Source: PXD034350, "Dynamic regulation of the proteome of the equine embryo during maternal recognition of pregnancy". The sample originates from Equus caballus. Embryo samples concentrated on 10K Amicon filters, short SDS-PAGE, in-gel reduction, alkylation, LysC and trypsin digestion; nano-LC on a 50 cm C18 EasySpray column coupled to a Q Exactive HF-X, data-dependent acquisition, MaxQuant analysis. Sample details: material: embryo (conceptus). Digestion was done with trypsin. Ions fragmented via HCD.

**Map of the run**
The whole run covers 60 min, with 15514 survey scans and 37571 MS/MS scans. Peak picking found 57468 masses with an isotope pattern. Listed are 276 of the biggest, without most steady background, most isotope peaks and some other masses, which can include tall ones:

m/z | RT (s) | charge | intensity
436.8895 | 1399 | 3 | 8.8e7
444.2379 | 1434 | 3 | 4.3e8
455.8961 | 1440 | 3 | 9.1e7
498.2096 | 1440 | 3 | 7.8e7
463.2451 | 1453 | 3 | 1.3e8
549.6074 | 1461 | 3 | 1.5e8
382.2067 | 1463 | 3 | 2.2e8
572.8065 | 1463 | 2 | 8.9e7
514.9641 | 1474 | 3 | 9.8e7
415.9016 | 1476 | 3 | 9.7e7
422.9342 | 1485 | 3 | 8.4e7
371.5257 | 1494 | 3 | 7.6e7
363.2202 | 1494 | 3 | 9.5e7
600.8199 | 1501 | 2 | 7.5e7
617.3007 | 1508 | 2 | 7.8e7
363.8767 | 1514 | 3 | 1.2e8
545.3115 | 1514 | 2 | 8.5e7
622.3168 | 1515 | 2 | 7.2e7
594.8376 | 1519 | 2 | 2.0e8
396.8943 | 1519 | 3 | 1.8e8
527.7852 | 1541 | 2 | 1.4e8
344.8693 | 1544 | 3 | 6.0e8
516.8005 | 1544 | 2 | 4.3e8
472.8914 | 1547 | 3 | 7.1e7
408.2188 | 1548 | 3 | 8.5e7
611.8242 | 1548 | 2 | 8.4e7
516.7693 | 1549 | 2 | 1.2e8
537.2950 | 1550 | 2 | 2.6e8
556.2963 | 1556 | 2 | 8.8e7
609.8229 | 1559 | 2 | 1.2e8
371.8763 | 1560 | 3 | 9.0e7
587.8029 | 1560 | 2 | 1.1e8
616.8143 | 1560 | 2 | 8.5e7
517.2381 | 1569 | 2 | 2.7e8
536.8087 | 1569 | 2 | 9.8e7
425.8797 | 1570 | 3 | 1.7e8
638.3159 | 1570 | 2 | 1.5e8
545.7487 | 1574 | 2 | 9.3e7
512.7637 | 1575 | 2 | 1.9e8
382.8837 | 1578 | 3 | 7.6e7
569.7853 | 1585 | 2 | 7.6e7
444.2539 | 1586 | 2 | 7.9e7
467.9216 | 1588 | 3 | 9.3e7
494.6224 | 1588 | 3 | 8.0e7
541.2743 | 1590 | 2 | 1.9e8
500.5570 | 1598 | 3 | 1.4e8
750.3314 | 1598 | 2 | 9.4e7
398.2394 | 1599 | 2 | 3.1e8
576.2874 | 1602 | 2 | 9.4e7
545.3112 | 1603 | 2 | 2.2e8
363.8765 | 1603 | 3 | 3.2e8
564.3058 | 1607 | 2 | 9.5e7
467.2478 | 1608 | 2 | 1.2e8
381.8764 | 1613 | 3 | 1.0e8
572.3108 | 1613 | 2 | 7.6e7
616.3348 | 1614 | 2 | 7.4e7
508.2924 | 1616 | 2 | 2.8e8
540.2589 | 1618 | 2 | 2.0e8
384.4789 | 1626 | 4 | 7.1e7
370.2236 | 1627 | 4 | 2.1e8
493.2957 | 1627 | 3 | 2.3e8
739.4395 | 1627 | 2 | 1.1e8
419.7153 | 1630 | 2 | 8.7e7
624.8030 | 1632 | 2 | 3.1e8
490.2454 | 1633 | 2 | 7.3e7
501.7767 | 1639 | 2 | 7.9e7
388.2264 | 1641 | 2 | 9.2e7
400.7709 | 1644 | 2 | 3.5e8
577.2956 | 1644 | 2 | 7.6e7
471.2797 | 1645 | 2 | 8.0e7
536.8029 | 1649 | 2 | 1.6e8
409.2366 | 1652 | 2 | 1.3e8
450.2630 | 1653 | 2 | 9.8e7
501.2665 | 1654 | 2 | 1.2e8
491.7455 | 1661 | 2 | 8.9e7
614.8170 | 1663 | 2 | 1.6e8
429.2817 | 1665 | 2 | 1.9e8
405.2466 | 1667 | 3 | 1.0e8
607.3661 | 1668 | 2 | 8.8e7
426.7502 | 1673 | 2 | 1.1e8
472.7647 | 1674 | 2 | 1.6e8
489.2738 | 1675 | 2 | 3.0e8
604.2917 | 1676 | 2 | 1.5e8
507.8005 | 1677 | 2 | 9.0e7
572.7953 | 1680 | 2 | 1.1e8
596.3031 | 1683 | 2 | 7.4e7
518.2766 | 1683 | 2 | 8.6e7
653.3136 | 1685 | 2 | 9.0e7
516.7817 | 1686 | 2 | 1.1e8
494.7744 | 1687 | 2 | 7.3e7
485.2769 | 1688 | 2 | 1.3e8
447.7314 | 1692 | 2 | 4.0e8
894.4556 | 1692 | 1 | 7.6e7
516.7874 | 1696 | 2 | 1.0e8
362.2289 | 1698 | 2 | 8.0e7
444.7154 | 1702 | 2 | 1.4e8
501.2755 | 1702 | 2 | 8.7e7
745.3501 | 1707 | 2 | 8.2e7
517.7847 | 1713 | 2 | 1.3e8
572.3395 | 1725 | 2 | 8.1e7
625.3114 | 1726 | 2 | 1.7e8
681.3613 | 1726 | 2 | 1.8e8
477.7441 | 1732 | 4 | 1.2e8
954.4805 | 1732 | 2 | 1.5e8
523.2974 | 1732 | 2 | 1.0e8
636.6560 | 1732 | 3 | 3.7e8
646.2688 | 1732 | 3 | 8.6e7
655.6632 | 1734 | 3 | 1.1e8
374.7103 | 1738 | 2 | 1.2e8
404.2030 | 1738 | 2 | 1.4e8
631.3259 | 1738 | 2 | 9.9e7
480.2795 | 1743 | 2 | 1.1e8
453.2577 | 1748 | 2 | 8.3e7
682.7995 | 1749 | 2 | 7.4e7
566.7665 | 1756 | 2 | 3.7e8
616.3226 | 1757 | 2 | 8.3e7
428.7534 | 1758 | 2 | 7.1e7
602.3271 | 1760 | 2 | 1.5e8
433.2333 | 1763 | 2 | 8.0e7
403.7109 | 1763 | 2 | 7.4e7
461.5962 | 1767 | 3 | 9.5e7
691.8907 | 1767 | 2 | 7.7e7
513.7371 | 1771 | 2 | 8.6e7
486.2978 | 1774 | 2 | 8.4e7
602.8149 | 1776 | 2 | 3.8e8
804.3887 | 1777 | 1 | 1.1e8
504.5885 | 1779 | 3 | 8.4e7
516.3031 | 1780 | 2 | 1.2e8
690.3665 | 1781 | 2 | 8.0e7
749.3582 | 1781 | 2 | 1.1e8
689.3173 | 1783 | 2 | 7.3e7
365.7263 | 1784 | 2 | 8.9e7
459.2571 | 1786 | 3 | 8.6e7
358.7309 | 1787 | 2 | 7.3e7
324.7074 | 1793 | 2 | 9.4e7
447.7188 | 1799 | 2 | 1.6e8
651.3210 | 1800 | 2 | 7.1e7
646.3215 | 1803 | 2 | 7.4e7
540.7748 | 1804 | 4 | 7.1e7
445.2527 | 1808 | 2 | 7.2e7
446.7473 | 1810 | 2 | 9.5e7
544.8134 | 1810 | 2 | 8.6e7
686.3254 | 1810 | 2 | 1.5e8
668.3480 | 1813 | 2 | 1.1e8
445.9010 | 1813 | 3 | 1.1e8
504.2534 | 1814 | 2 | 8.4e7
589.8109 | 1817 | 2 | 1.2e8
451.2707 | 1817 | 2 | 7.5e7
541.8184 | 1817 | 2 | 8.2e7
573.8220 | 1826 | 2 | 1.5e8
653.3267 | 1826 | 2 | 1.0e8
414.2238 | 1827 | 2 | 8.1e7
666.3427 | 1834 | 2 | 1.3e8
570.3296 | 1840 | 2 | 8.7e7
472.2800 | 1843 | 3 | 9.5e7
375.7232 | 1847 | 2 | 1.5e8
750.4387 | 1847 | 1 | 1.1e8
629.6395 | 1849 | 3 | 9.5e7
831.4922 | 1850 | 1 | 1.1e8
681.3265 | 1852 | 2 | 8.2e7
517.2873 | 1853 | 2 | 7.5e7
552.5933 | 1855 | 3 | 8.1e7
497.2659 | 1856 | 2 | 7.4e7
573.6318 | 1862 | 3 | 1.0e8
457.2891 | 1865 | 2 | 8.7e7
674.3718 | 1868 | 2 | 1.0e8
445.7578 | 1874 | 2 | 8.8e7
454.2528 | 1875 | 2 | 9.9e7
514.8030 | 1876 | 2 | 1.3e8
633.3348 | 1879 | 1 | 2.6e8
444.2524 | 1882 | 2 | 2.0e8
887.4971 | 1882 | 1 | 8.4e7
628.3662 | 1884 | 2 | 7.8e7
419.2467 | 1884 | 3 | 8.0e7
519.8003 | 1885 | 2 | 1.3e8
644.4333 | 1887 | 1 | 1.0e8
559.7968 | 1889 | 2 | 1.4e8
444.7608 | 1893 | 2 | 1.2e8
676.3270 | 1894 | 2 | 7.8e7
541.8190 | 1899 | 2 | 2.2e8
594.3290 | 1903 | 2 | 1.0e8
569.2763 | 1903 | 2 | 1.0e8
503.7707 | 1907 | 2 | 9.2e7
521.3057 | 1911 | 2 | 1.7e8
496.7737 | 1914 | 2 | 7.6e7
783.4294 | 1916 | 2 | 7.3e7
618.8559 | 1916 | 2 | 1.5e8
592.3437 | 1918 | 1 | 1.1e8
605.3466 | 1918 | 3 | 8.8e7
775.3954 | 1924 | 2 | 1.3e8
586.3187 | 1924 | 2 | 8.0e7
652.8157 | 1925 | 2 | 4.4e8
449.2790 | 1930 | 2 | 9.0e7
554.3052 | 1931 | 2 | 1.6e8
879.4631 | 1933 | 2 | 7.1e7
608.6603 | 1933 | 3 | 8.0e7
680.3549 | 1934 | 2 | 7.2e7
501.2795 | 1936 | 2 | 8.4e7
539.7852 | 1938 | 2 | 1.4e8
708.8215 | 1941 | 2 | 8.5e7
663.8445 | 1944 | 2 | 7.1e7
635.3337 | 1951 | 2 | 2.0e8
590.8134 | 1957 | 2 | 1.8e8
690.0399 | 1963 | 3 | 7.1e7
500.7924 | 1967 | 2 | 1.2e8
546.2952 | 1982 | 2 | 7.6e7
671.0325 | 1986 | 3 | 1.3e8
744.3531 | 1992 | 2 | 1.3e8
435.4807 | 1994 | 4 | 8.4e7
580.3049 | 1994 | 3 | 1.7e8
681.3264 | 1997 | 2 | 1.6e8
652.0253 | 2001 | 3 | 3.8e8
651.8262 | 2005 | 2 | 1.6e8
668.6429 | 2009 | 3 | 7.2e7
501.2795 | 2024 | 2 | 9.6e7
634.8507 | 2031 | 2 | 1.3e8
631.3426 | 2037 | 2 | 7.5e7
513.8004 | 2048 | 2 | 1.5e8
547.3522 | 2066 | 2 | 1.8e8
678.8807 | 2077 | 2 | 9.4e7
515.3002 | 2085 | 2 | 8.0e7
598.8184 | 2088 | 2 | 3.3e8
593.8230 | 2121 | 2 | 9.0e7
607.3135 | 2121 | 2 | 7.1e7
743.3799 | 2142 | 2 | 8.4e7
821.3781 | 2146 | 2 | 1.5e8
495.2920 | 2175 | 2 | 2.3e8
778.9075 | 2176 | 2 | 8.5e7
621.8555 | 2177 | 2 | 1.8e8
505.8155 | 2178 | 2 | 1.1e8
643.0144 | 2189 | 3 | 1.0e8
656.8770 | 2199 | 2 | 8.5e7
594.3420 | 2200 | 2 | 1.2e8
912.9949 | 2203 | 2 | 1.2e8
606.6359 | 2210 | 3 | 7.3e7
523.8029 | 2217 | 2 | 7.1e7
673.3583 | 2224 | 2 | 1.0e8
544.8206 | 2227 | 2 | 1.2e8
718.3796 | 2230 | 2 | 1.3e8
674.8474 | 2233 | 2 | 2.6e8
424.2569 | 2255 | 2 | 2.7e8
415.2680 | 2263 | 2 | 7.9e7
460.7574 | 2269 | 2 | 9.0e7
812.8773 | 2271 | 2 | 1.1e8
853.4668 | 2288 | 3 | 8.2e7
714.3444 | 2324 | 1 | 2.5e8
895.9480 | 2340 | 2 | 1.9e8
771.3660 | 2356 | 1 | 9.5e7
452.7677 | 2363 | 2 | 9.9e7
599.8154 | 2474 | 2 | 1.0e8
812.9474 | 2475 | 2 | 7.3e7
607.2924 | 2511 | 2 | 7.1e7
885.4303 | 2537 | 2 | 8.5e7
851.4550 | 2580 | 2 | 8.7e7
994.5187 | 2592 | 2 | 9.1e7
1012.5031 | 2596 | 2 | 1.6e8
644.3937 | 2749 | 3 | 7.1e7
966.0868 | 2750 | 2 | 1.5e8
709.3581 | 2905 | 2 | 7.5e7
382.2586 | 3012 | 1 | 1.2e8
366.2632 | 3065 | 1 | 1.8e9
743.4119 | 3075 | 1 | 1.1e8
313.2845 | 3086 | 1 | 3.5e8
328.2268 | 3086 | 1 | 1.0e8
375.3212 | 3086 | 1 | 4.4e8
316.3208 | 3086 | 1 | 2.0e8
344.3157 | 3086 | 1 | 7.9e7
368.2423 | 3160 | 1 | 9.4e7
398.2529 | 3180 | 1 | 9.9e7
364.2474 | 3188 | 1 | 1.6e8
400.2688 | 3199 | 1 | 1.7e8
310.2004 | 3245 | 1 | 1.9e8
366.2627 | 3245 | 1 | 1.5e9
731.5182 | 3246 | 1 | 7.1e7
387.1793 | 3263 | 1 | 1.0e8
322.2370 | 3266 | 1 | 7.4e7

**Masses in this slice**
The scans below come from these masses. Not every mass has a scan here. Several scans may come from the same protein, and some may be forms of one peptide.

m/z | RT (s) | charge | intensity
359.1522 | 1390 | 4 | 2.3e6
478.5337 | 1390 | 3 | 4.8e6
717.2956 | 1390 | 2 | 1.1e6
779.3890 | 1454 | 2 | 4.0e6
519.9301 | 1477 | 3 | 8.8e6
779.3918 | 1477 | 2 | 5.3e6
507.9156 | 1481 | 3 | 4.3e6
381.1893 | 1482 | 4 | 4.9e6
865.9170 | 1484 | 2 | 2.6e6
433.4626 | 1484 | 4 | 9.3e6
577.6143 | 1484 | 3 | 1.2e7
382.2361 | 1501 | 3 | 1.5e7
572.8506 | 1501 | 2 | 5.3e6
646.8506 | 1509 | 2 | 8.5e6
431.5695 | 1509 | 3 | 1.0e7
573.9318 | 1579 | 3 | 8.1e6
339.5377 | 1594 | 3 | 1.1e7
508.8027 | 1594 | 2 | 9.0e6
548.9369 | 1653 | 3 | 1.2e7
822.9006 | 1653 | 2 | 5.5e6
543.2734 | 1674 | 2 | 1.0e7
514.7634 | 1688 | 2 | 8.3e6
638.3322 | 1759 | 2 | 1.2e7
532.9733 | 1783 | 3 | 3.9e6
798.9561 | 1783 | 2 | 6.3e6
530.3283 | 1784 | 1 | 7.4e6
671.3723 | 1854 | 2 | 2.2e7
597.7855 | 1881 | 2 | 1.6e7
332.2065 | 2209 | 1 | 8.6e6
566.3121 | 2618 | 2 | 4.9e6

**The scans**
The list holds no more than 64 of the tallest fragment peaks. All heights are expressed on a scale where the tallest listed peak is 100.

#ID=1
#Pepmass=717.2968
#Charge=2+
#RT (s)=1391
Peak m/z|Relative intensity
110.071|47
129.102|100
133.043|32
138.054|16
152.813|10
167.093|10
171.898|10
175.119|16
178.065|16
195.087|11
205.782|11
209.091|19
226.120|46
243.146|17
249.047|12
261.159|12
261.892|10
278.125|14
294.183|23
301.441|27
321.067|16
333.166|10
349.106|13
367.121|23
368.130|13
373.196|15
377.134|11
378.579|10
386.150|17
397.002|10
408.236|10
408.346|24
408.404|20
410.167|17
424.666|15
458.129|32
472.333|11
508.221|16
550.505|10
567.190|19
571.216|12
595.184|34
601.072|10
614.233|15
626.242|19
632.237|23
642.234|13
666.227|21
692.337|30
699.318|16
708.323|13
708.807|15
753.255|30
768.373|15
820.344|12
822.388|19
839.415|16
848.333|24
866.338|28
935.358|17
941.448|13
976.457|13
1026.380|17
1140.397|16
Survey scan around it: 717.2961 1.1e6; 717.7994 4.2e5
Possible sequences:
  C(cam)C(cam)HHASLC(cam)NKF: confident
Peak labels: [(110.071, "immonium H"), (133.043, "a(1)"), (294.183, "y(2)"), (321.067, "b(2)"), (368.130, "b(6)-H2O(2+)"), (377.134, "b(6)(2+)"), (424.666, "b(7)-H2O(2+)"), (458.129, "b(3)"), (567.190, "a(4)"), (595.184, "b(4)"), (626.242, "b(10)-NH3(2+)"), (666.227, "b(5)"), (753.255, "b(6)"), (768.373, "y(6)"), (822.388, "y(7)-NH3"), (839.415, "y(7)"), (848.333, "b(7)-H2O"), (866.338, "b(7)"), (976.457, "y(8)"), (1026.380, "b(8)"), (1140.397, "b(9)")]

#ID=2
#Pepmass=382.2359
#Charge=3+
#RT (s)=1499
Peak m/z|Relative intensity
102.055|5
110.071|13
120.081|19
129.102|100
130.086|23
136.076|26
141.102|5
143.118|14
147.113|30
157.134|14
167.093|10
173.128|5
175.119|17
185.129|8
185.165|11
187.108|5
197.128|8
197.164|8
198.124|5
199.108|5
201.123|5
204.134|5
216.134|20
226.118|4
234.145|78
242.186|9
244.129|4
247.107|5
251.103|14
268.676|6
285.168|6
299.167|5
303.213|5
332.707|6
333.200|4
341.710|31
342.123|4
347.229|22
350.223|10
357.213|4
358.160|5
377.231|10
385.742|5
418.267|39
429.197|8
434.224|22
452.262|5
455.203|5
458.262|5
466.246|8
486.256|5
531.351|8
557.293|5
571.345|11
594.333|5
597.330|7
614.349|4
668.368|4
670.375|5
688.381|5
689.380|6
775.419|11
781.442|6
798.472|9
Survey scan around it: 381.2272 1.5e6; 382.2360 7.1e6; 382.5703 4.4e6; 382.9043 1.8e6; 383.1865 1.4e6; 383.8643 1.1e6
Possible sequences:
  KLKDELAISK: confident
Peak labels: [(102.055, "immonium E"), (129.102, "y(1)-H2O"), (130.086, "y(1)-NH3"), (147.113, "y(1)"), (201.123, "y(4)-NH3(2+)"), (216.134, "y(2)-H2O"), (234.145, "y(2)"), (242.186, "b(2)"), (299.167, "b(5)-NH3(2+)"), (347.229, "y(3)"), (357.213, "internal-LKD"), (358.160, "internal-DEL"), (418.267, "y(4)"), (429.197, "internal-DELA"), (452.262, "y(8)(2+)"), (486.256, "internal-LKDE"), (531.351, "y(5)"), (597.330, "b(5)-NH3"), (614.349, "b(5)"), (775.419, "y(7)"), (781.442, "b(7)-NH3"), (798.472, "b(7)")]

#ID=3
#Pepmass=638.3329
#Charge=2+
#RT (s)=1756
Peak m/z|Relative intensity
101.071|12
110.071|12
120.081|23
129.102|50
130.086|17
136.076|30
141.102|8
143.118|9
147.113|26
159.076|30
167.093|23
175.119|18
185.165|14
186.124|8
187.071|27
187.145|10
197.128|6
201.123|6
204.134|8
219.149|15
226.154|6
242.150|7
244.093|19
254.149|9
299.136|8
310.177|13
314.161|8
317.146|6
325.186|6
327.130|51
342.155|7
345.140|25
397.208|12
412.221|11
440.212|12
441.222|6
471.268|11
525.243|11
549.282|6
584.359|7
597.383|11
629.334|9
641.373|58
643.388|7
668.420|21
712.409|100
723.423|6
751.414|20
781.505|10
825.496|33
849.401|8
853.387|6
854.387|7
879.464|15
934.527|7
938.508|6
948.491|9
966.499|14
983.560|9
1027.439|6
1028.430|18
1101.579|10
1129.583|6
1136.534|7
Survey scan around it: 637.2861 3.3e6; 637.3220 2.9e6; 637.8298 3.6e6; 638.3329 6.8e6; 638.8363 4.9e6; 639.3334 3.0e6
Possible sequences:
  (pyro)-QRQEIIQSYK: fairly confident
Peak labels: [(101.071, "immonium Q"), (129.102, "y(1)-H2O"), (130.086, "y(1)-NH3"), (136.076, "immonium Y"), (147.113, "y(1)"), (310.177, "y(2)"), (397.208, "y(3)"), (525.243, "b(4)"), (629.334, "p-H2O(2+)"), (751.414, "b(6)"), (879.464, "b(7)"), (938.508, "a(8)"), (948.491, "b(8)-H2O"), (966.499, "b(8)")]

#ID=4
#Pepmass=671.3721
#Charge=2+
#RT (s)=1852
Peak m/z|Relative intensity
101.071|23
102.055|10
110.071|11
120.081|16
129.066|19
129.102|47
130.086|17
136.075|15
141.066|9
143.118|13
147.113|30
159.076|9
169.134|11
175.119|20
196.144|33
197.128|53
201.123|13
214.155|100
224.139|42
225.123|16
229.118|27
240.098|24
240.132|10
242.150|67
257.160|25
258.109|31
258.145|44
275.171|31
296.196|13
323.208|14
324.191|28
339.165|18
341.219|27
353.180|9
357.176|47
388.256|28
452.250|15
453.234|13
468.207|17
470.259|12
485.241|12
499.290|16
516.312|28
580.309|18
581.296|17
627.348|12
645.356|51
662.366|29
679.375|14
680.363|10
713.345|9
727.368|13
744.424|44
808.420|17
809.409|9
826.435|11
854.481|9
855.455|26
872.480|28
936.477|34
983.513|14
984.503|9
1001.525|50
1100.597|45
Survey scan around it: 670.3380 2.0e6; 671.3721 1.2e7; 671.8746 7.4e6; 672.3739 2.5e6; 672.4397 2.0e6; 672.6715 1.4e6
Possible sequences:
  QLVEQVEQIQK: confident
Peak labels: [(101.071, "a(1)"), (102.055, "immonium E"), (129.102, "y(1)-H2O"), (130.086, "y(1)-NH3"), (147.113, "y(1)"), (201.123, "internal-VE-CO"), (214.155, "a(2)"), (224.139, "b(2)-H2O"), (225.123, "b(2)-NH3"), (229.118, "internal-VE"), (240.098, "internal-EQ-H2O"), (242.150, "b(2)"), (257.160, "y(2)-H2O"), (258.109, "internal-EQ"), (258.145, "y(2)-NH3"), (275.171, "y(2)"), (323.208, "b(3)-H2O"), (324.191, "b(3)-NH3"), (339.165, "internal-VEQ-H2O"), (341.219, "b(3)"), (357.176, "internal-VEQ"), (388.256, "y(3)"), (452.250, "b(4)-H2O"), (453.234, "b(4)-NH3"), (470.259, "b(4)"), (499.290, "y(4)-NH3"), (516.312, "y(4)"), (580.309, "b(5)-H2O"), (581.296, "b(5)-NH3"), (627.348, "y(5)-H2O"), (645.356, "y(5)"), (662.366, "p-H2O(2+)"), (679.375, "b(6)-H2O"), (680.363, "b(6)-NH3"), (744.424, "y(6)"), (808.420, "b(7)-H2O"), (809.409, "b(7)-NH3"), (826.435, "b(7)"), (854.481, "y(7)-H2O"), (855.455, "y(7)-NH3"), (872.480, "y(7)"), (936.477, "b(8)-H2O"), (983.513, "y(8)-H2O"), (984.503, "y(8)-NH3"), (1001.525, "y(8)"), (1100.597, "y(9)")]

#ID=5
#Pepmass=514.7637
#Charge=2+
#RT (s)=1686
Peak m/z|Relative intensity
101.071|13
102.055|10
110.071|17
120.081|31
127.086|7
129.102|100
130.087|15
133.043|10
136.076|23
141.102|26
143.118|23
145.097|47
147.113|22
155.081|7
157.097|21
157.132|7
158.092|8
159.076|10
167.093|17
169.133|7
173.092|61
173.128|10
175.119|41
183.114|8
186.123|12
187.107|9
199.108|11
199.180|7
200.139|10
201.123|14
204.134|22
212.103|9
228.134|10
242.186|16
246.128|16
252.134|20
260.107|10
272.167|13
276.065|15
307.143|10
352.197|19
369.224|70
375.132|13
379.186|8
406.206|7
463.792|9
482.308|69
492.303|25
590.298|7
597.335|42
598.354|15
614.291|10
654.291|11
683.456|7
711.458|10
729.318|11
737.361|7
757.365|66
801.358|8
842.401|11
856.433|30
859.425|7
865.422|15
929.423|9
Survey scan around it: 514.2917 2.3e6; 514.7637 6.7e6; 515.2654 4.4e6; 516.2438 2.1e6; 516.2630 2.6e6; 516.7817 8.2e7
Possible sequences:
  TAVC(cam)DIPPR: confident
Peak labels: [(133.043, "immonium C(cam)"), (145.097, "a(2)"), (155.081, "b(2)-H2O"), (158.092, "y(1)-NH3"), (173.092, "b(2)"), (175.119, "y(1)"), (352.197, "y(3)-NH3"), (369.224, "y(3)"), (375.132, "internal-VC(cam)D"), (379.186, "y(6)(2+)"), (482.308, "y(4)"), (597.335, "y(5)"), (856.433, "y(7)")]

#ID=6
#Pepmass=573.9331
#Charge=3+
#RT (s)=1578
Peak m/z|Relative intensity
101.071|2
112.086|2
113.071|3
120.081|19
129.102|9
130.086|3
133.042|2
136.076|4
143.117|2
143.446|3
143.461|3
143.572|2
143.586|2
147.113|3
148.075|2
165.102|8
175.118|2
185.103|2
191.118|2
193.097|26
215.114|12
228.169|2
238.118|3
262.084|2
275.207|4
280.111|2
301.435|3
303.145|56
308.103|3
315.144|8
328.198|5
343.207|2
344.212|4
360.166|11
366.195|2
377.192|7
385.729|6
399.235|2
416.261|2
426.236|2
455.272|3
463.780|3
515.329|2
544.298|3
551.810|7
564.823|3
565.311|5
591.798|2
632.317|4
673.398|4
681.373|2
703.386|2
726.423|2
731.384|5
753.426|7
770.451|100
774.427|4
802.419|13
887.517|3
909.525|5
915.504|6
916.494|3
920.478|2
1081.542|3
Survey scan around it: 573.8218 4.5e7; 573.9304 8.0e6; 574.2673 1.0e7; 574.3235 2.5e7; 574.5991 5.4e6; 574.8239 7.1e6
Possible sequences:
  FC(cam)ETTGSQQC(cam)FVKK: fairly confident
Peak labels: [(101.071, "immonium Q"), (120.081, "immonium F"), (129.102, "y(1)-H2O"), (130.086, "y(1)-NH3"), (133.042, "immonium C(cam)"), (147.113, "y(1)"), (275.207, "y(2)"), (280.111, "a(2)"), (308.103, "b(2)"), (591.798, "y(10)(2+)"), (681.373, "y(5)"), (1081.542, "y(9)")]

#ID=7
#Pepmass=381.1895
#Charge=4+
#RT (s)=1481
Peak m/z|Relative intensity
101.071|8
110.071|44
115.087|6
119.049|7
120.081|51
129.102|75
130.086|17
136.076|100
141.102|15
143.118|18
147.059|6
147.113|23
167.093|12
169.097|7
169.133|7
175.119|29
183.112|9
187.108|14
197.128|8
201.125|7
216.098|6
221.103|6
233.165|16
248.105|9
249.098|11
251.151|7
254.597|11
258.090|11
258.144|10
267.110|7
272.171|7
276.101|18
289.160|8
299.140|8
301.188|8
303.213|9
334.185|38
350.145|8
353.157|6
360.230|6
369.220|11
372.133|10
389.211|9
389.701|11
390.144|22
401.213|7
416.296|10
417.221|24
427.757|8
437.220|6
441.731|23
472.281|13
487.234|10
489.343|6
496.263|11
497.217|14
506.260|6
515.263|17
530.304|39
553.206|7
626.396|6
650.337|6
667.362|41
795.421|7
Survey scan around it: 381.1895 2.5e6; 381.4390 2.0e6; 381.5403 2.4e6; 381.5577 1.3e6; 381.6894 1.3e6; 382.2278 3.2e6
Possible sequences:
  (carb)-MTNYDVEHTIKK: fairly confident
Peak labels: [(110.071, "immonium H"), (129.102, "y(1)-H2O"), (130.086, "y(1)-NH3"), (136.076, "immonium Y"), (147.059, "a(1)"), (147.113, "y(1)"), (248.105, "a(2)"), (258.090, "b(2)-H2O"), (276.101, "b(2)"), (369.220, "y(6)-H2O(2+)"), (372.133, "b(3)-H2O"), (390.144, "b(3)"), (427.757, "y(7)(2+)"), (489.343, "y(4)"), (553.206, "b(4)"), (626.396, "y(5)")]

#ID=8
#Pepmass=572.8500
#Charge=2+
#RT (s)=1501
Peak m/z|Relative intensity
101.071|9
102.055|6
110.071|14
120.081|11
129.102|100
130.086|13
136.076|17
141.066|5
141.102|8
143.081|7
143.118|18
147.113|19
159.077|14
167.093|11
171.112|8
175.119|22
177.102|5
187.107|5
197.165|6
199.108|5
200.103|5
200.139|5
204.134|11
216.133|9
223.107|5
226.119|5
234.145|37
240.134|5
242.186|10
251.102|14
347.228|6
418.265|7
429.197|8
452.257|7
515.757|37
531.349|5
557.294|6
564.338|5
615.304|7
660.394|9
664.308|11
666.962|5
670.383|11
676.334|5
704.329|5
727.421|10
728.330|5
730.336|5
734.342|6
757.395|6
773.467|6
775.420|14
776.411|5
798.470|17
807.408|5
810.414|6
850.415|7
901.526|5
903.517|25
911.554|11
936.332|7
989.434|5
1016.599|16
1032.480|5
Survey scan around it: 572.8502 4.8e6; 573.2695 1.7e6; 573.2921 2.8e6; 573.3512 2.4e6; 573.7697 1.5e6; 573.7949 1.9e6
The same neutral mass as scan 2, at another charge and at about the same time. The peaks in common include that scan's b(7), y(1), y(2), y(3), y(4), y(5), y(7) and y(8)(2+).
Possible sequences:
  KLKDELAISK: confident
Peak labels: [(102.055, "immonium E"), (129.102, "y(1)-H2O"), (130.086, "y(1)-NH3"), (147.113, "y(1)"), (216.133, "y(2)-H2O"), (234.145, "y(2)"), (242.186, "b(2)"), (347.228, "y(3)"), (418.265, "y(4)"), (429.197, "internal-DELA"), (452.257, "y(8)(2+)"), (531.349, "y(5)"), (564.338, "p-NH3(2+)"), (660.394, "y(6)"), (775.420, "y(7)"), (798.470, "b(7)"), (903.517, "y(8)"), (911.554, "b(8)"), (1016.599, "y(9)")]

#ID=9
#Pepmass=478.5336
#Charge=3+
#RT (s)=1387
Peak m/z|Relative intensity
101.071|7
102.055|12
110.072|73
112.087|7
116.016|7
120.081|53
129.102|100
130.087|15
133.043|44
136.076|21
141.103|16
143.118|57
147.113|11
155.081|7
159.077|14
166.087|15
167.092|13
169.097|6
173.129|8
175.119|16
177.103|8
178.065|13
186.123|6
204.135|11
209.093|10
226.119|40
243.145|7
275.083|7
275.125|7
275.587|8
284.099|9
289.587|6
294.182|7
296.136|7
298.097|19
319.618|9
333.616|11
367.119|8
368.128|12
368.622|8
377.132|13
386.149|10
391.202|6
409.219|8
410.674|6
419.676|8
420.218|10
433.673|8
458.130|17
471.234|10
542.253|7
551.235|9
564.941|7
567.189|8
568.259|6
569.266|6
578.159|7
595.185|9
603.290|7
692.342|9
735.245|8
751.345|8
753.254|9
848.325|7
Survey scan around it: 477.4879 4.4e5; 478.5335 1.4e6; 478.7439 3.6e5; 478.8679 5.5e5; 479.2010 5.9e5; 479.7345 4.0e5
The same neutral mass as scan 1, in a different charge state and at about the same time. Shared peaks include scan 1's b(3), b(4), b(6), b(6)(2+) and y(2).
Possible sequences:
  C(cam)C(cam)HHASLC(cam)NKF: confident
Peak labels: [(110.072, "immonium H"), (120.081, "immonium F"), (133.043, "a(1)"), (166.087, "y(1)"), (294.182, "y(2)"), (296.136, "internal-HAS"), (298.097, "b(4)(2+)"), (333.616, "b(5)(2+)"), (368.128, "b(6)-H2O(2+)"), (377.132, "b(6)(2+)"), (391.202, "y(3)-NH3"), (409.219, "internal-HASL"), (433.673, "b(7)(2+)"), (458.130, "b(3)"), (551.235, "y(4)-NH3"), (567.189, "a(4)"), (568.259, "y(4)"), (595.185, "b(4)"), (735.245, "b(6)-H2O"), (751.345, "y(6)-NH3"), (753.254, "b(6)"), (848.325, "b(7)-H2O")]

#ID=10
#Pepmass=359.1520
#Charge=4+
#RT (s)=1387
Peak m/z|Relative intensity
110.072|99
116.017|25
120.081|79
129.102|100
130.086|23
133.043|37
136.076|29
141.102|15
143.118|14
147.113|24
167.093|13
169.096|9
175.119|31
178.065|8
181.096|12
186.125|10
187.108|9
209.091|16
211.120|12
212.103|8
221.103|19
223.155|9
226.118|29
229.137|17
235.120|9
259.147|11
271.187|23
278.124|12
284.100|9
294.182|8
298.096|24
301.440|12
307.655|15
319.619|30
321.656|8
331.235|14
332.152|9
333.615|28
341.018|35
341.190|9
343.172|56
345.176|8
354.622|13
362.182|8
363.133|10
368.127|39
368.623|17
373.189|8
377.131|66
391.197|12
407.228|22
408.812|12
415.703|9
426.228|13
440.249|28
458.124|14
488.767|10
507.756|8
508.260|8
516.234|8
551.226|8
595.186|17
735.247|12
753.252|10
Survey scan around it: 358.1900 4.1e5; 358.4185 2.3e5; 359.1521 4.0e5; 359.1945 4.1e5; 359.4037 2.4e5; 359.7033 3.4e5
Same neutral mass as scan 9, at another charge and at about the same time. The peaks in common include scan 9's b(3), b(4), b(4)(2+), b(5)(2+), b(6), b(6)(2+) and y(2).
Possible sequences:
  C(cam)C(cam)HHASLC(cam)NKF: confident
Peak labels: [(110.072, "immonium H"), (120.081, "immonium F"), (133.043, "a(1)"), (294.182, "y(2)"), (298.096, "b(4)(2+)"), (333.615, "b(5)(2+)"), (368.127, "b(6)-H2O(2+)"), (377.131, "b(6)(2+)"), (391.197, "y(3)-NH3"), (458.124, "b(3)"), (551.226, "y(4)-NH3"), (595.186, "b(4)"), (735.247, "b(6)-H2O"), (753.252, "b(6)")]

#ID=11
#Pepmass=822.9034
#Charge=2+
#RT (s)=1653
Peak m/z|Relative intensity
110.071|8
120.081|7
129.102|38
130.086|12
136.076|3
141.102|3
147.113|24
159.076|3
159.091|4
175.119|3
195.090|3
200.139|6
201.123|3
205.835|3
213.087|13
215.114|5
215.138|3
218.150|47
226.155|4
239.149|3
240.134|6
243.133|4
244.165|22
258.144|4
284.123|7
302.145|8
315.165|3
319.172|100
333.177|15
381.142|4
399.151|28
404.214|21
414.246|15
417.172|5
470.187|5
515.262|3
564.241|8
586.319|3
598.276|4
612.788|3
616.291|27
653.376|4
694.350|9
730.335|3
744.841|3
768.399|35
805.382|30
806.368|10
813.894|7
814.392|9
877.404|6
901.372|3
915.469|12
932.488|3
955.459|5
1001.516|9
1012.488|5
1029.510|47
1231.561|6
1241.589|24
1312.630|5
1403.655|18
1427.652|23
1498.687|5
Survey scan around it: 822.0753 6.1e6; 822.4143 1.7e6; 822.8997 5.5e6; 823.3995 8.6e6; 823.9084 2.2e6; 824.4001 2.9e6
Possible sequences:
  GTVRPAADFNPDADAK: confident
Peak labels: [(120.081, "immonium F"), (129.102, "y(1)-H2O"), (130.086, "y(1)-NH3"), (147.113, "y(1)"), (159.076, "b(2)"), (200.139, "y(2)-H2O"), (201.123, "y(2)-NH3"), (213.087, "internal-PD"), (218.150, "y(2)"), (240.134, "b(3)-H2O"), (258.144, "b(3)"), (284.123, "internal-PDA"), (315.165, "y(3)-H2O"), (333.177, "y(3)"), (399.151, "internal-PDAD"), (404.214, "y(4)"), (414.246, "b(4)"), (470.187, "internal-PDADA"), (515.262, "b(10)(2+)"), (612.788, "b(12)-NH3(2+)"), (616.291, "y(6)"), (653.376, "b(7)"), (730.335, "y(7)"), (768.399, "b(8)"), (813.894, "p-H2O(2+)"), (814.392, "p-NH3(2+)"), (877.404, "y(8)"), (915.469, "b(9)"), (1001.516, "a(10)"), (1012.488, "b(10)-NH3"), (1029.510, "b(10)"), (1231.561, "y(12)"), (1241.589, "b(12)"), (1312.630, "b(13)"), (1427.652, "b(14)"), (1498.687, "b(15)")]

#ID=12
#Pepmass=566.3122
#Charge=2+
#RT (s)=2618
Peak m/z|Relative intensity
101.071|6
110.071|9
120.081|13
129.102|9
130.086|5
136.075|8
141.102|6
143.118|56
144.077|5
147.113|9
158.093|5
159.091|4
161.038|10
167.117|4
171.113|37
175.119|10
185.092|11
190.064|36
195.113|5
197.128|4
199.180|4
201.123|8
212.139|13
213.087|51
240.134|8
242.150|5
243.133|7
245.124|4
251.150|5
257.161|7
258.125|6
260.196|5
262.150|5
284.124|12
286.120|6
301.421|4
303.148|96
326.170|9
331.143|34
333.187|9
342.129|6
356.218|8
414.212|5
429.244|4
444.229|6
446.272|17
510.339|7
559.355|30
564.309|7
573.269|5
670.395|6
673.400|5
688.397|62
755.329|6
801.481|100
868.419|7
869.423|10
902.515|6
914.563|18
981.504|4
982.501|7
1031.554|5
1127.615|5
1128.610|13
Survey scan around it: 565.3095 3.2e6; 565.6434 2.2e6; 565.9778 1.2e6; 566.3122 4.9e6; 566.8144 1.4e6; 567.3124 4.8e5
Possible sequences:
  (cam)-C(cam)LIEILASR: leaning
Peak labels: [(158.093, "y(1)-NH3"), (175.119, "y(1)"), (190.064, "a(1)"), (243.133, "internal-IE"), (245.124, "y(2)-NH3"), (262.150, "y(2)"), (303.148, "a(2)"), (331.143, "b(2)"), (333.187, "y(3)"), (356.218, "internal-LIE"), (429.244, "y(4)-NH3"), (444.229, "b(3)"), (446.272, "y(4)"), (559.355, "y(5)"), (573.269, "b(4)"), (688.397, "y(6)"), (801.481, "y(7)"), (914.563, "y(8)")]

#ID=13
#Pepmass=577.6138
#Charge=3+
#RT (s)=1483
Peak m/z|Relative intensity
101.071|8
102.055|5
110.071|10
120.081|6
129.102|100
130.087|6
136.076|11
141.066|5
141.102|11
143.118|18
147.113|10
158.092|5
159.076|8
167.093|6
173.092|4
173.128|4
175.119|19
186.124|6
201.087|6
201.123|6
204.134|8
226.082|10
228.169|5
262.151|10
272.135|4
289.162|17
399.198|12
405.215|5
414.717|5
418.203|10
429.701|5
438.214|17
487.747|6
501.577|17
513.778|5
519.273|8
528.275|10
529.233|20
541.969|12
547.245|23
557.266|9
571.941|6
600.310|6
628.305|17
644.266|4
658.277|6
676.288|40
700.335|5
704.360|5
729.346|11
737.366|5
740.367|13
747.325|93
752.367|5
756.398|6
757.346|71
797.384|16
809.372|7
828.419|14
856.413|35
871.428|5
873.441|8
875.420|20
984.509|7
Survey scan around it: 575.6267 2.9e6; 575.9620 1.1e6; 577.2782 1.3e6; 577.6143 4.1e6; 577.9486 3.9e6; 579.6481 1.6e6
Possible sequences:
  LDGRDAEVKAEEENR: confident
Peak labels: [(102.055, "immonium E"), (158.092, "y(1)-NH3"), (173.092, "internal-AE-CO"), (175.119, "y(1)"), (201.087, "internal-AE"), (201.123, "a(2)"), (228.169, "internal-VK"), (272.135, "y(2)-NH3"), (289.162, "y(2)"), (418.203, "y(3)"), (429.701, "y(7)-NH3(2+)"), (438.214, "y(7)(2+)"), (487.747, "y(8)(2+)"), (501.577, "y(13)(3+)"), (519.273, "b(10)-H2O(2+)"), (528.275, "b(10)(2+)"), (529.233, "y(4)-H2O"), (547.245, "y(4)"), (557.266, "b(5)"), (571.941, "p-NH3(3+)"), (600.310, "a(6)"), (628.305, "b(6)"), (658.277, "y(5)-H2O"), (676.288, "y(5)"), (729.346, "a(7)"), (747.325, "y(6)"), (757.346, "b(7)"), (809.372, "y(14)(2+)"), (828.419, "a(8)"), (856.413, "b(8)"), (875.420, "y(7)"), (984.509, "b(9)")]

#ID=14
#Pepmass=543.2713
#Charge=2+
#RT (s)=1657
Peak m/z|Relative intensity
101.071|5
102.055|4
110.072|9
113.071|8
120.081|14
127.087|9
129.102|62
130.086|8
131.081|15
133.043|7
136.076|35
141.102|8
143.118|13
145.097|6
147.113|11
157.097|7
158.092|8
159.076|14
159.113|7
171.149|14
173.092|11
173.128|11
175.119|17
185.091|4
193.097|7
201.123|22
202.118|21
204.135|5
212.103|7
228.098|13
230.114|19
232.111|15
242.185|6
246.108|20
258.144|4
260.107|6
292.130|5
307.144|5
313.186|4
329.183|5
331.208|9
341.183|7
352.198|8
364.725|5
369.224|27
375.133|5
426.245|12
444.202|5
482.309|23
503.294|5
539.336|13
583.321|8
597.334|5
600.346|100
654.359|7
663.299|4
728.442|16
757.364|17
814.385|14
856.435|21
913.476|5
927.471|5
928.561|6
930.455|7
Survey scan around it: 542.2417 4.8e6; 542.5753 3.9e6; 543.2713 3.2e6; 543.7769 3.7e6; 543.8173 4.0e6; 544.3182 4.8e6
Compared with scan 5, the neutral mass is about 57.02 Da heavier. Recurring here: that scan's y(1), y(3), y(4), y(5) and y(7). Shifted by that mass: scan 5's b(2) to 230.114.
Possible sequences:
  (cam)-TAVC(cam)DIPPR: fairly confident
Peak labels: [(131.081, "a(1)"), (133.043, "immonium C(cam)"), (158.092, "y(1)-NH3"), (159.076, "b(1)"), (175.119, "y(1)"), (202.118, "a(2)"), (212.103, "b(2)-H2O"), (230.114, "b(2)"), (329.183, "b(3)"), (352.198, "y(3)-NH3"), (369.224, "y(3)"), (375.133, "internal-VC(cam)D"), (482.309, "y(4)"), (597.334, "y(5)"), (757.364, "y(6)"), (856.435, "y(7)"), (927.471, "y(8)")]

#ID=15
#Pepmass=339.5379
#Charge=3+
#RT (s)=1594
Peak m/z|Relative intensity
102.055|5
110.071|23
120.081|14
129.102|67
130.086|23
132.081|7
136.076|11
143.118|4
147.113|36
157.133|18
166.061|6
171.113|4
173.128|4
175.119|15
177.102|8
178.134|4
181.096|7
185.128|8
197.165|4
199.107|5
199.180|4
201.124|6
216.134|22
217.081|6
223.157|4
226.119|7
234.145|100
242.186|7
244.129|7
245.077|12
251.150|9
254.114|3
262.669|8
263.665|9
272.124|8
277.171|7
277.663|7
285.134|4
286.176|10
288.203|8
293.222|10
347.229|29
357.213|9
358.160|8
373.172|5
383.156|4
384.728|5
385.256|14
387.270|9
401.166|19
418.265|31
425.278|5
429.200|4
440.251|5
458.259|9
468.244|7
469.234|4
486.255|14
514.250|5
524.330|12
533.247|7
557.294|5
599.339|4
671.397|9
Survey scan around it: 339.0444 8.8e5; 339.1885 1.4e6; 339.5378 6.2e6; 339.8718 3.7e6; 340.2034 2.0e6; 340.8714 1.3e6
Against scan 8, this peptide measures about 128.09 Da lighter. Recurring here: scan 8's y(1), y(2), y(3) and y(4).
Possible sequences:
  LKDELAISK: confident
Peak labels: [(102.055, "immonium E"), (129.102, "y(1)-H2O"), (130.086, "y(1)-NH3"), (147.113, "y(1)"), (201.124, "y(4)-NH3(2+)"), (216.134, "y(2)-H2O"), (234.145, "y(2)"), (242.186, "b(2)"), (347.229, "y(3)"), (357.213, "b(3)"), (358.160, "internal-DEL"), (373.172, "internal-KDE"), (418.265, "y(4)"), (429.200, "internal-DELA"), (458.259, "a(4)"), (468.244, "b(4)-H2O"), (469.234, "b(4)-NH3"), (486.255, "b(4)"), (599.339, "b(5)")]

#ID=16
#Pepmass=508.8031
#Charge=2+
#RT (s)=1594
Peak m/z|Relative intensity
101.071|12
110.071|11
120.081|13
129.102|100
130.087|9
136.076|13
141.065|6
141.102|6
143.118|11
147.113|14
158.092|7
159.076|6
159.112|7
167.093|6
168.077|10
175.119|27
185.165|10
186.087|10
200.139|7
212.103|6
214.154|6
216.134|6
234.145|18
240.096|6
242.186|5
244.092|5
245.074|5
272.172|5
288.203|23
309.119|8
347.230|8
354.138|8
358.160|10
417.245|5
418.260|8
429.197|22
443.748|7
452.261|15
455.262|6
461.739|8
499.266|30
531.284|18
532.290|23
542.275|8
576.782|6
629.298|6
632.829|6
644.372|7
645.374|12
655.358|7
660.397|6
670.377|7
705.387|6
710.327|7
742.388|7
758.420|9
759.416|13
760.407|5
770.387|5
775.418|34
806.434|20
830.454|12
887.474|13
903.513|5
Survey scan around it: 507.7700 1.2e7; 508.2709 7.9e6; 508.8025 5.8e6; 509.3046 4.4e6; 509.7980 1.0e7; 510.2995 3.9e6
Same neutral mass as scan 15, at another charge and at about the same time. Shared peaks include scan 15's b(2), y(1), y(2) and y(3).
Possible sequences:
  LKDELAISK: confident
Peak labels: [(129.102, "y(1)-H2O"), (130.087, "y(1)-NH3"), (147.113, "y(1)"), (216.134, "y(2)-H2O"), (234.145, "y(2)"), (242.186, "b(2)"), (347.230, "y(3)"), (443.748, "y(8)-NH3(2+)"), (452.261, "y(8)(2+)"), (660.397, "y(6)"), (670.377, "b(6)"), (775.418, "y(7)"), (903.513, "y(8)")]

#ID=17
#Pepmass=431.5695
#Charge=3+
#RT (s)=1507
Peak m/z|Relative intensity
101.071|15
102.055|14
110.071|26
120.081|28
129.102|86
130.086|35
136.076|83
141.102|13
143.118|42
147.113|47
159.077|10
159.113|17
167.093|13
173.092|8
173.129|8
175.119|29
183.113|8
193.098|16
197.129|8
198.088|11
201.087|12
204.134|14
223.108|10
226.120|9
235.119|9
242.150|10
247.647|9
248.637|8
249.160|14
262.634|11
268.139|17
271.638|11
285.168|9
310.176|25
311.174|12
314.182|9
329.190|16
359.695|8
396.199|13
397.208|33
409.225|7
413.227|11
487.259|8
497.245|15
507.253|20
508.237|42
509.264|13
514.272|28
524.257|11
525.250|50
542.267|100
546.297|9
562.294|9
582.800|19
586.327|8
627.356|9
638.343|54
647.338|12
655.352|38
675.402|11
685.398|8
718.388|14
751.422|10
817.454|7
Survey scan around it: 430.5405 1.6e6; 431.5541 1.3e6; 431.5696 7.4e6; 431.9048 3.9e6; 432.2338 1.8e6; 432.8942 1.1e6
Relative to scan 3, the neutral mass is about 17.04 Da heavier. Recurring here: that scan's y(1), y(2) and y(3). Shifted by that mass: that scan's b(4) to 542.267.
Possible sequences:
  QRQEIIQSYK: confident
Peak labels: [(101.071, "a(1)"), (102.055, "immonium E"), (129.102, "y(1)-H2O"), (130.086, "y(1)-NH3"), (136.076, "immonium Y"), (147.113, "y(1)"), (242.150, "internal-IQ"), (262.634, "b(4)-H2O(2+)"), (268.139, "b(2)-NH3"), (271.638, "b(4)(2+)"), (285.168, "b(2)"), (310.176, "y(2)"), (396.199, "b(3)-NH3"), (397.208, "y(3)"), (413.227, "b(3)"), (507.253, "y(4)-H2O"), (508.237, "y(4)-NH3"), (514.272, "a(4)"), (524.257, "b(4)-H2O"), (542.267, "b(4)"), (627.356, "a(5)"), (655.352, "b(5)")]

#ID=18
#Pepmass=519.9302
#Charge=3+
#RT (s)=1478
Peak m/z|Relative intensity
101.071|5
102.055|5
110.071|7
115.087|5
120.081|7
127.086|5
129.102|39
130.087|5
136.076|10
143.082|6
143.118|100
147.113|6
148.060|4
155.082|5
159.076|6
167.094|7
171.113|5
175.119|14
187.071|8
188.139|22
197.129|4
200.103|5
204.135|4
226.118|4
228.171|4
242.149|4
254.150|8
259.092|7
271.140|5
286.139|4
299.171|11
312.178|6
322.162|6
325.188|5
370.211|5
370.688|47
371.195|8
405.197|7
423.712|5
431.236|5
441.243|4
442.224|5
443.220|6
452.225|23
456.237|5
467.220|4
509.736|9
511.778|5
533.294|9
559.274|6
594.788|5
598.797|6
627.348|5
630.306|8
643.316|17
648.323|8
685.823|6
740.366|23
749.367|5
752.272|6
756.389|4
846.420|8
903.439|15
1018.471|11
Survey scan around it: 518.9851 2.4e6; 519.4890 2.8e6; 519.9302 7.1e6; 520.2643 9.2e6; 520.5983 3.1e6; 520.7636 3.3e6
Possible sequences:
  (cam)-LQAAVDGPTDKKEE: fairly confident
Peak labels: [(101.071, "immonium Q"), (102.055, "immonium E"), (115.087, "internal-AA-CO"), (127.086, "internal-GP-CO"), (143.082, "internal-AA"), (143.118, "a(1)"), (148.060, "y(1)"), (155.082, "internal-GP"), (171.113, "b(1)"), (200.103, "internal-QA"), (242.149, "internal-AAV"), (259.092, "y(2)-H2O"), (271.140, "internal-QAA"), (286.139, "internal-AVD"), (299.171, "b(2)"), (370.211, "b(3)"), (405.197, "y(3)"), (423.712, "y(7)(2+)"), (441.243, "b(4)"), (443.220, "y(8)-H2O(2+)"), (452.225, "y(8)(2+)"), (509.736, "y(9)(2+)"), (533.294, "y(4)"), (559.274, "y(10)(2+)"), (594.788, "y(11)(2+)"), (630.306, "y(12)(2+)"), (648.323, "y(5)"), (685.823, "y(13)-NH3(2+)"), (749.367, "y(6)"), (846.420, "y(7)"), (903.439, "y(8)"), (1018.471, "y(9)")]

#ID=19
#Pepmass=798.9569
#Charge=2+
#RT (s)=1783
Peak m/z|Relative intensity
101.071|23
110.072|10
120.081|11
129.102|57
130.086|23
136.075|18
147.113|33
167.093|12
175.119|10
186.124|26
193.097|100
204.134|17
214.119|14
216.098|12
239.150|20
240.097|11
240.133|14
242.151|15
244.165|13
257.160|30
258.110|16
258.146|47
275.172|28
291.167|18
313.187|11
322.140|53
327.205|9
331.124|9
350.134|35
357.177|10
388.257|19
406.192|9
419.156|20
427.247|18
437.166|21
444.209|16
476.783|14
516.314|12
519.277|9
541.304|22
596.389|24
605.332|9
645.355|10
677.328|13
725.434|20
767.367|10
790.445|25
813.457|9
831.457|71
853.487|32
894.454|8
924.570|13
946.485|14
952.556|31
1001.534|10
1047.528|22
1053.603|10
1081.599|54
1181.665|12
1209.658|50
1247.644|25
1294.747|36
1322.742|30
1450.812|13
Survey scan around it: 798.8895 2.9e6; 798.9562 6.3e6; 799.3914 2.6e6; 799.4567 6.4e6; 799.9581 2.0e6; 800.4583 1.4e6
Relative to scan 4, the neutral mass is about 255.17 Da heavier. Recurring here: that scan's y(1), y(2), y(3), y(4), y(5) and y(8). Shifted by that mass: that scan's b(3) to 596.389 (b(5) here), b(4) to 725.434 (b(6) here), b(7) to 1081.599 (b(9) here).
Possible sequences:
  VRQLVEQVEQIQK: confident
Peak labels: [(101.071, "immonium Q"), (129.102, "y(1)-H2O"), (130.086, "y(1)-NH3"), (147.113, "y(1)"), (239.150, "b(2)-NH3"), (257.160, "y(2)-H2O"), (258.146, "y(2)-NH3"), (275.172, "y(2)"), (357.177, "internal-VEQ"), (388.257, "y(3)"), (427.247, "b(7)(2+)"), (476.783, "b(8)(2+)"), (516.314, "y(4)"), (541.304, "b(9)(2+)"), (596.389, "b(5)"), (605.332, "b(10)(2+)"), (645.355, "y(5)"), (725.434, "b(6)"), (790.445, "p-NH3(2+)"), (853.487, "b(7)"), (952.556, "b(8)"), (1001.534, "y(8)"), (1053.603, "a(9)"), (1081.599, "b(9)"), (1181.665, "a(10)"), (1209.658, "b(10)"), (1294.747, "a(11)"), (1322.742, "b(11)"), (1450.812, "b(12)")]

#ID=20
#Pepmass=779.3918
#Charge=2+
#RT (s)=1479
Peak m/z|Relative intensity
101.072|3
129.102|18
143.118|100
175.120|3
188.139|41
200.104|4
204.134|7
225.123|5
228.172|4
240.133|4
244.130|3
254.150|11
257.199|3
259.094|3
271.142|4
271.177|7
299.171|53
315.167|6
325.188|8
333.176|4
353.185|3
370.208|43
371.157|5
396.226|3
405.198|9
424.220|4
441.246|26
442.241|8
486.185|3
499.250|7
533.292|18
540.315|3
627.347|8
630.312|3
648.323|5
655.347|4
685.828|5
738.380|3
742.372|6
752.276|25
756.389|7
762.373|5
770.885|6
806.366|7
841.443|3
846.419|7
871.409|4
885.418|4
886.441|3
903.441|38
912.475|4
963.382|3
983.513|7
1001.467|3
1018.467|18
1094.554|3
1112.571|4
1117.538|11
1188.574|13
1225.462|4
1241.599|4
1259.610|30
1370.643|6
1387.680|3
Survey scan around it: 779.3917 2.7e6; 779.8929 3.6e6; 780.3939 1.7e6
The same neutral mass as scan 18, at another charge and at about the same time. Recurring here: scan 18's b(4), y(3), y(4), y(5), y(7), y(8), y(9) and y(12)(2+).
Possible sequences:
  (cam)-LQAAVDGPTDKKEE: leaning
Peak labels: [(101.072, "immonium Q"), (143.118, "a(1)"), (200.104, "internal-QA"), (244.130, "internal-DK"), (257.199, "internal-KK"), (259.094, "y(2)-H2O"), (271.142, "internal-QAA"), (271.177, "a(2)"), (299.171, "b(2)"), (353.185, "b(3)-NH3"), (370.208, "b(3)"), (371.157, "internal-DGPT"), (405.198, "y(3)"), (424.220, "b(4)-NH3"), (441.246, "b(4)"), (533.292, "y(4)"), (540.315, "b(5)"), (627.347, "a(6)"), (630.312, "y(12)(2+)"), (648.323, "y(5)"), (655.347, "b(6)"), (685.828, "y(13)-NH3(2+)"), (770.885, "p-NH3(2+)"), (846.419, "y(7)"), (903.441, "y(8)"), (1018.467, "y(9)"), (1117.538, "y(10)"), (1188.574, "y(11)"), (1241.599, "y(12)-H2O"), (1259.610, "y(12)"), (1370.643, "y(13)-NH3"), (1387.680, "y(13)")]

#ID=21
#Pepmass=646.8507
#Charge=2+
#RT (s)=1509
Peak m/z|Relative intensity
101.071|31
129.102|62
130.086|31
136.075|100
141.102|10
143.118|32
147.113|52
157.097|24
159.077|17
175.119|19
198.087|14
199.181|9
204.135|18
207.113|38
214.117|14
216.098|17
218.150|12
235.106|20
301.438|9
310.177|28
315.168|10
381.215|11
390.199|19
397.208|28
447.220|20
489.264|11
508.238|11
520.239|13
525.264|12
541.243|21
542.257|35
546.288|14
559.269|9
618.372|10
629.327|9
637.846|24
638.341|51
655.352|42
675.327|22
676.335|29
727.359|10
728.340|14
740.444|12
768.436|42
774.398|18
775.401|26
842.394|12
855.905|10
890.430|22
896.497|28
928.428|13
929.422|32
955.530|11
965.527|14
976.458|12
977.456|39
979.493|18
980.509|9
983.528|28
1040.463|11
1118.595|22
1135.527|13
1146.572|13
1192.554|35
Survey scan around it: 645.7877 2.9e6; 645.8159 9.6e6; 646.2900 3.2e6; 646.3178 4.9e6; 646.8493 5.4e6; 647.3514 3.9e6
Same neutral mass as scan 17, in a different charge state and at about the same time. Recurring here: scan 17's b(5), y(1), y(2) and y(3).
Possible sequences:
  QRQEIIQSYK: confident
Peak labels: [(101.071, "a(1)"), (129.102, "y(1)-H2O"), (130.086, "y(1)-NH3"), (136.075, "immonium Y"), (147.113, "y(1)"), (310.177, "y(2)"), (397.208, "y(3)"), (508.238, "y(4)-NH3"), (525.264, "y(4)"), (637.846, "p-H2O(2+)"), (638.341, "y(5)"), (655.352, "b(5)"), (740.444, "a(6)"), (768.436, "b(6)"), (896.497, "b(7)"), (955.530, "a(8)"), (965.527, "b(8)-H2O"), (983.528, "b(8)")]

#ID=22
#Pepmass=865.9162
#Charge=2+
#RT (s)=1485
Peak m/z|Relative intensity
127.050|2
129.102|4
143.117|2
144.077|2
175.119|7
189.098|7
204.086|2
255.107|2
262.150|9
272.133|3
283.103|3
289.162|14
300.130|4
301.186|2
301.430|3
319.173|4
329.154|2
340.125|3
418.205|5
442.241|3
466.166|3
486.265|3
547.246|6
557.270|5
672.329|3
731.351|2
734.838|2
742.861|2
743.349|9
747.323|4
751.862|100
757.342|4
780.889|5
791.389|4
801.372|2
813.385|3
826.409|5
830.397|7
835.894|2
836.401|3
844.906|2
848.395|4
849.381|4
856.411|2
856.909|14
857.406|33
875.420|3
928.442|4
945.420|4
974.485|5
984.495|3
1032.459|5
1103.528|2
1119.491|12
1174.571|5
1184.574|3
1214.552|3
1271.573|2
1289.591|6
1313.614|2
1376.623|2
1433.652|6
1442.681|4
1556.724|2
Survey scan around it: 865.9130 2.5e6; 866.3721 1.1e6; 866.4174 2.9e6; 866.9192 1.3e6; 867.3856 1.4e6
Same neutral mass as scan 13, at another charge and at about the same time. The peaks in common include scan 13's b(8), b(9), y(1), y(2), y(3), y(4), y(6) and y(7).
Possible sequences:
  LDGRDAEVKAEEENR: confident
Peak labels: [(175.119, "y(1)"), (272.133, "y(2)-NH3"), (289.162, "y(2)"), (329.154, "internal-DGR"), (418.205, "y(3)"), (442.241, "b(4)"), (547.246, "y(4)"), (557.270, "b(5)"), (742.861, "y(13)-H2O(2+)"), (743.349, "y(13)-NH3(2+)"), (747.323, "y(6)"), (751.862, "y(13)(2+)"), (757.342, "b(7)"), (856.411, "b(8)"), (856.909, "p-H2O(2+)"), (857.406, "p-NH3(2+)"), (875.420, "y(7)"), (974.485, "y(8)"), (984.495, "b(9)"), (1103.528, "y(9)"), (1174.571, "y(10)"), (1184.574, "b(11)"), (1271.573, "y(11)-H2O"), (1289.591, "y(11)"), (1313.614, "b(12)"), (1442.681, "b(13)"), (1556.724, "b(14)")]

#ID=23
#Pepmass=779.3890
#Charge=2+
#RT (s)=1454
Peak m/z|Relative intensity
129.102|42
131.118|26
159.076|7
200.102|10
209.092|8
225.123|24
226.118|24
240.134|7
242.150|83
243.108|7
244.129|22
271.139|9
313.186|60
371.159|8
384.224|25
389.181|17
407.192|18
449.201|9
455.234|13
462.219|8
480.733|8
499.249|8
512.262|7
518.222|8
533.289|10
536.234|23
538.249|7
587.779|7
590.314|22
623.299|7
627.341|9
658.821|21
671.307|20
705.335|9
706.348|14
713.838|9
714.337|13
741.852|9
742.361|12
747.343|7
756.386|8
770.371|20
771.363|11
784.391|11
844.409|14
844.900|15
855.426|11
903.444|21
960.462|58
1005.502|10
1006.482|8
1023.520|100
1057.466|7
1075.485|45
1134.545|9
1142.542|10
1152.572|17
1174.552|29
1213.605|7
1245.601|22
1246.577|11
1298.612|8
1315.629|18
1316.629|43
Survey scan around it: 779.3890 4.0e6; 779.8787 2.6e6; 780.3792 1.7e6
Possible sequences:
  LQAAVDGPTDKKE(cam)E: tentative
  LQAAVDGPTDKK(cam)EE: doubtful
  LQAAVDGPTDKKEE(cam): doubtful
Same sequence; the site is what is uncertain.
Peak labels (best match): [(200.102, "internal-QA"), (225.123, "b(2)-NH3"), (242.150, "b(2)"), (244.129, "internal-DK"), (271.139, "internal-QAA"), (313.186, "b(3)"), (384.224, "b(4)"), (462.219, "y(3)"), (480.733, "y(8)(2+)"), (538.249, "y(9)(2+)"), (587.779, "y(10)(2+)"), (590.314, "y(4)"), (623.299, "y(11)(2+)"), (658.821, "y(12)(2+)"), (705.335, "y(5)"), (713.838, "y(13)-H2O(2+)"), (714.337, "y(13)-NH3(2+)"), (756.386, "internal-PTDKKE(cam)"), (770.371, "p-H2O(2+)"), (903.444, "y(7)"), (960.462, "y(8)"), (1057.466, "y(9)-H2O"), (1075.485, "y(9)"), (1174.552, "y(10)"), (1245.601, "y(11)"), (1298.612, "y(12)-H2O"), (1316.629, "y(12)")]

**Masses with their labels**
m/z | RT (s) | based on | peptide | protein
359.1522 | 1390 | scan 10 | C(cam)C(cam)HHASLC(cam)NKF | UPAR/Ly6 domain-containing protein (F6TW55)
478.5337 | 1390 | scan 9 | C(cam)C(cam)HHASLC(cam)NKF | UPAR/Ly6 domain-containing protein (F6TW55)
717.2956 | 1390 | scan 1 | C(cam)C(cam)HHASLC(cam)NKF | UPAR/Ly6 domain-containing protein (F6TW55)
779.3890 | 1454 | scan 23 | LQAAVDGPTDKKE(cam)E (only a guess) | BCAP31, if the peptide is right
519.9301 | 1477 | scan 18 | (cam)-LQAAVDGPTDKKEE | BCAP31
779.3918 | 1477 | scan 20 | (cam)-LQAAVDGPTDKKEE (uncertain) | BCAP31, if the peptide is right
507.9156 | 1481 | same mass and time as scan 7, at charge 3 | (carb)-MTNYDVEHTIKK | ANXA6
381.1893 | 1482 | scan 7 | (carb)-MTNYDVEHTIKK | ANXA6
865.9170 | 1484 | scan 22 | LDGRDAEVKAEEENR | BCAP31
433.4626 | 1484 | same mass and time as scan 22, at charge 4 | LDGRDAEVKAEEENR | BCAP31
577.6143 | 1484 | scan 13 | LDGRDAEVKAEEENR | BCAP31
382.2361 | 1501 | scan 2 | KLKDELAISK | BCAP31
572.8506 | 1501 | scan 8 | KLKDELAISK | BCAP31
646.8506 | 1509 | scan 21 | QRQEIIQSYK | ANXA6
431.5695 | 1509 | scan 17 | QRQEIIQSYK | ANXA6
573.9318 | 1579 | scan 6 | FC(cam)ETTGSQQC(cam)FVKK | UPAR/Ly6 domain-containing protein (F6TW55)
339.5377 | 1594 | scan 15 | LKDELAISK | BCAP31
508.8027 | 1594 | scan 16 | LKDELAISK | BCAP31
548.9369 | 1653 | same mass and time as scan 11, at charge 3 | GTVRPAADFNPDADAK | ANXA6
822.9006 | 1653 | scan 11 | GTVRPAADFNPDADAK | ANXA6
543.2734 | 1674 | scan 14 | (cam)-TAVC(cam)DIPPR | TUBB4A
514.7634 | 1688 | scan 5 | TAVC(cam)DIPPR | TUBB4A
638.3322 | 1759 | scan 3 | (pyro)-QRQEIIQSYK | ANXA6
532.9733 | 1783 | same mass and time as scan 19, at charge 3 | VRQLVEQVEQIQK | TMED9
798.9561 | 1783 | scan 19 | VRQLVEQVEQIQK | TMED9
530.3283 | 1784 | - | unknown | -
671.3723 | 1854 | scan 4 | QLVEQVEQIQK | TMED9
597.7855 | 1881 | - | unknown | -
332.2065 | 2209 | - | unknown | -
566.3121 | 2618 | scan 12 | (cam)-C(cam)LIEILASR (uncertain) | ANXA6, if the peptide is right

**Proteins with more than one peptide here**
- Scans 1, 6, 9 and 10: 2 peptides of UPAR/Ly6 domain-containing protein (LOC100630076, F6TW55). These scans cover residues 42-55 and 89-99 of its 99 residues.
- Scans 2, 8, 13, 15, 16, 18 and 22: 4 peptides of B-cell receptor-associated protein (BCAP31, A0A3Q2HD05). These scans cover residues 188-202, 210-219 and 253-266 of its 266 residues. Scans 20 and 23 may belong here too.
- Scans 3, 7, 11, 17 and 21: 3 peptides of Annexin (ANXA6, F6W787). These scans cover residues 54-63, 355-370 and 563-574 of its 667 residues. Scan 12 may belong here too.
- Scans 4 and 19: 2 peptides of Transmembrane p24 trafficking protein 9 (TMED9, F6VM62). These scans cover residues 168-180 of its 235 residues.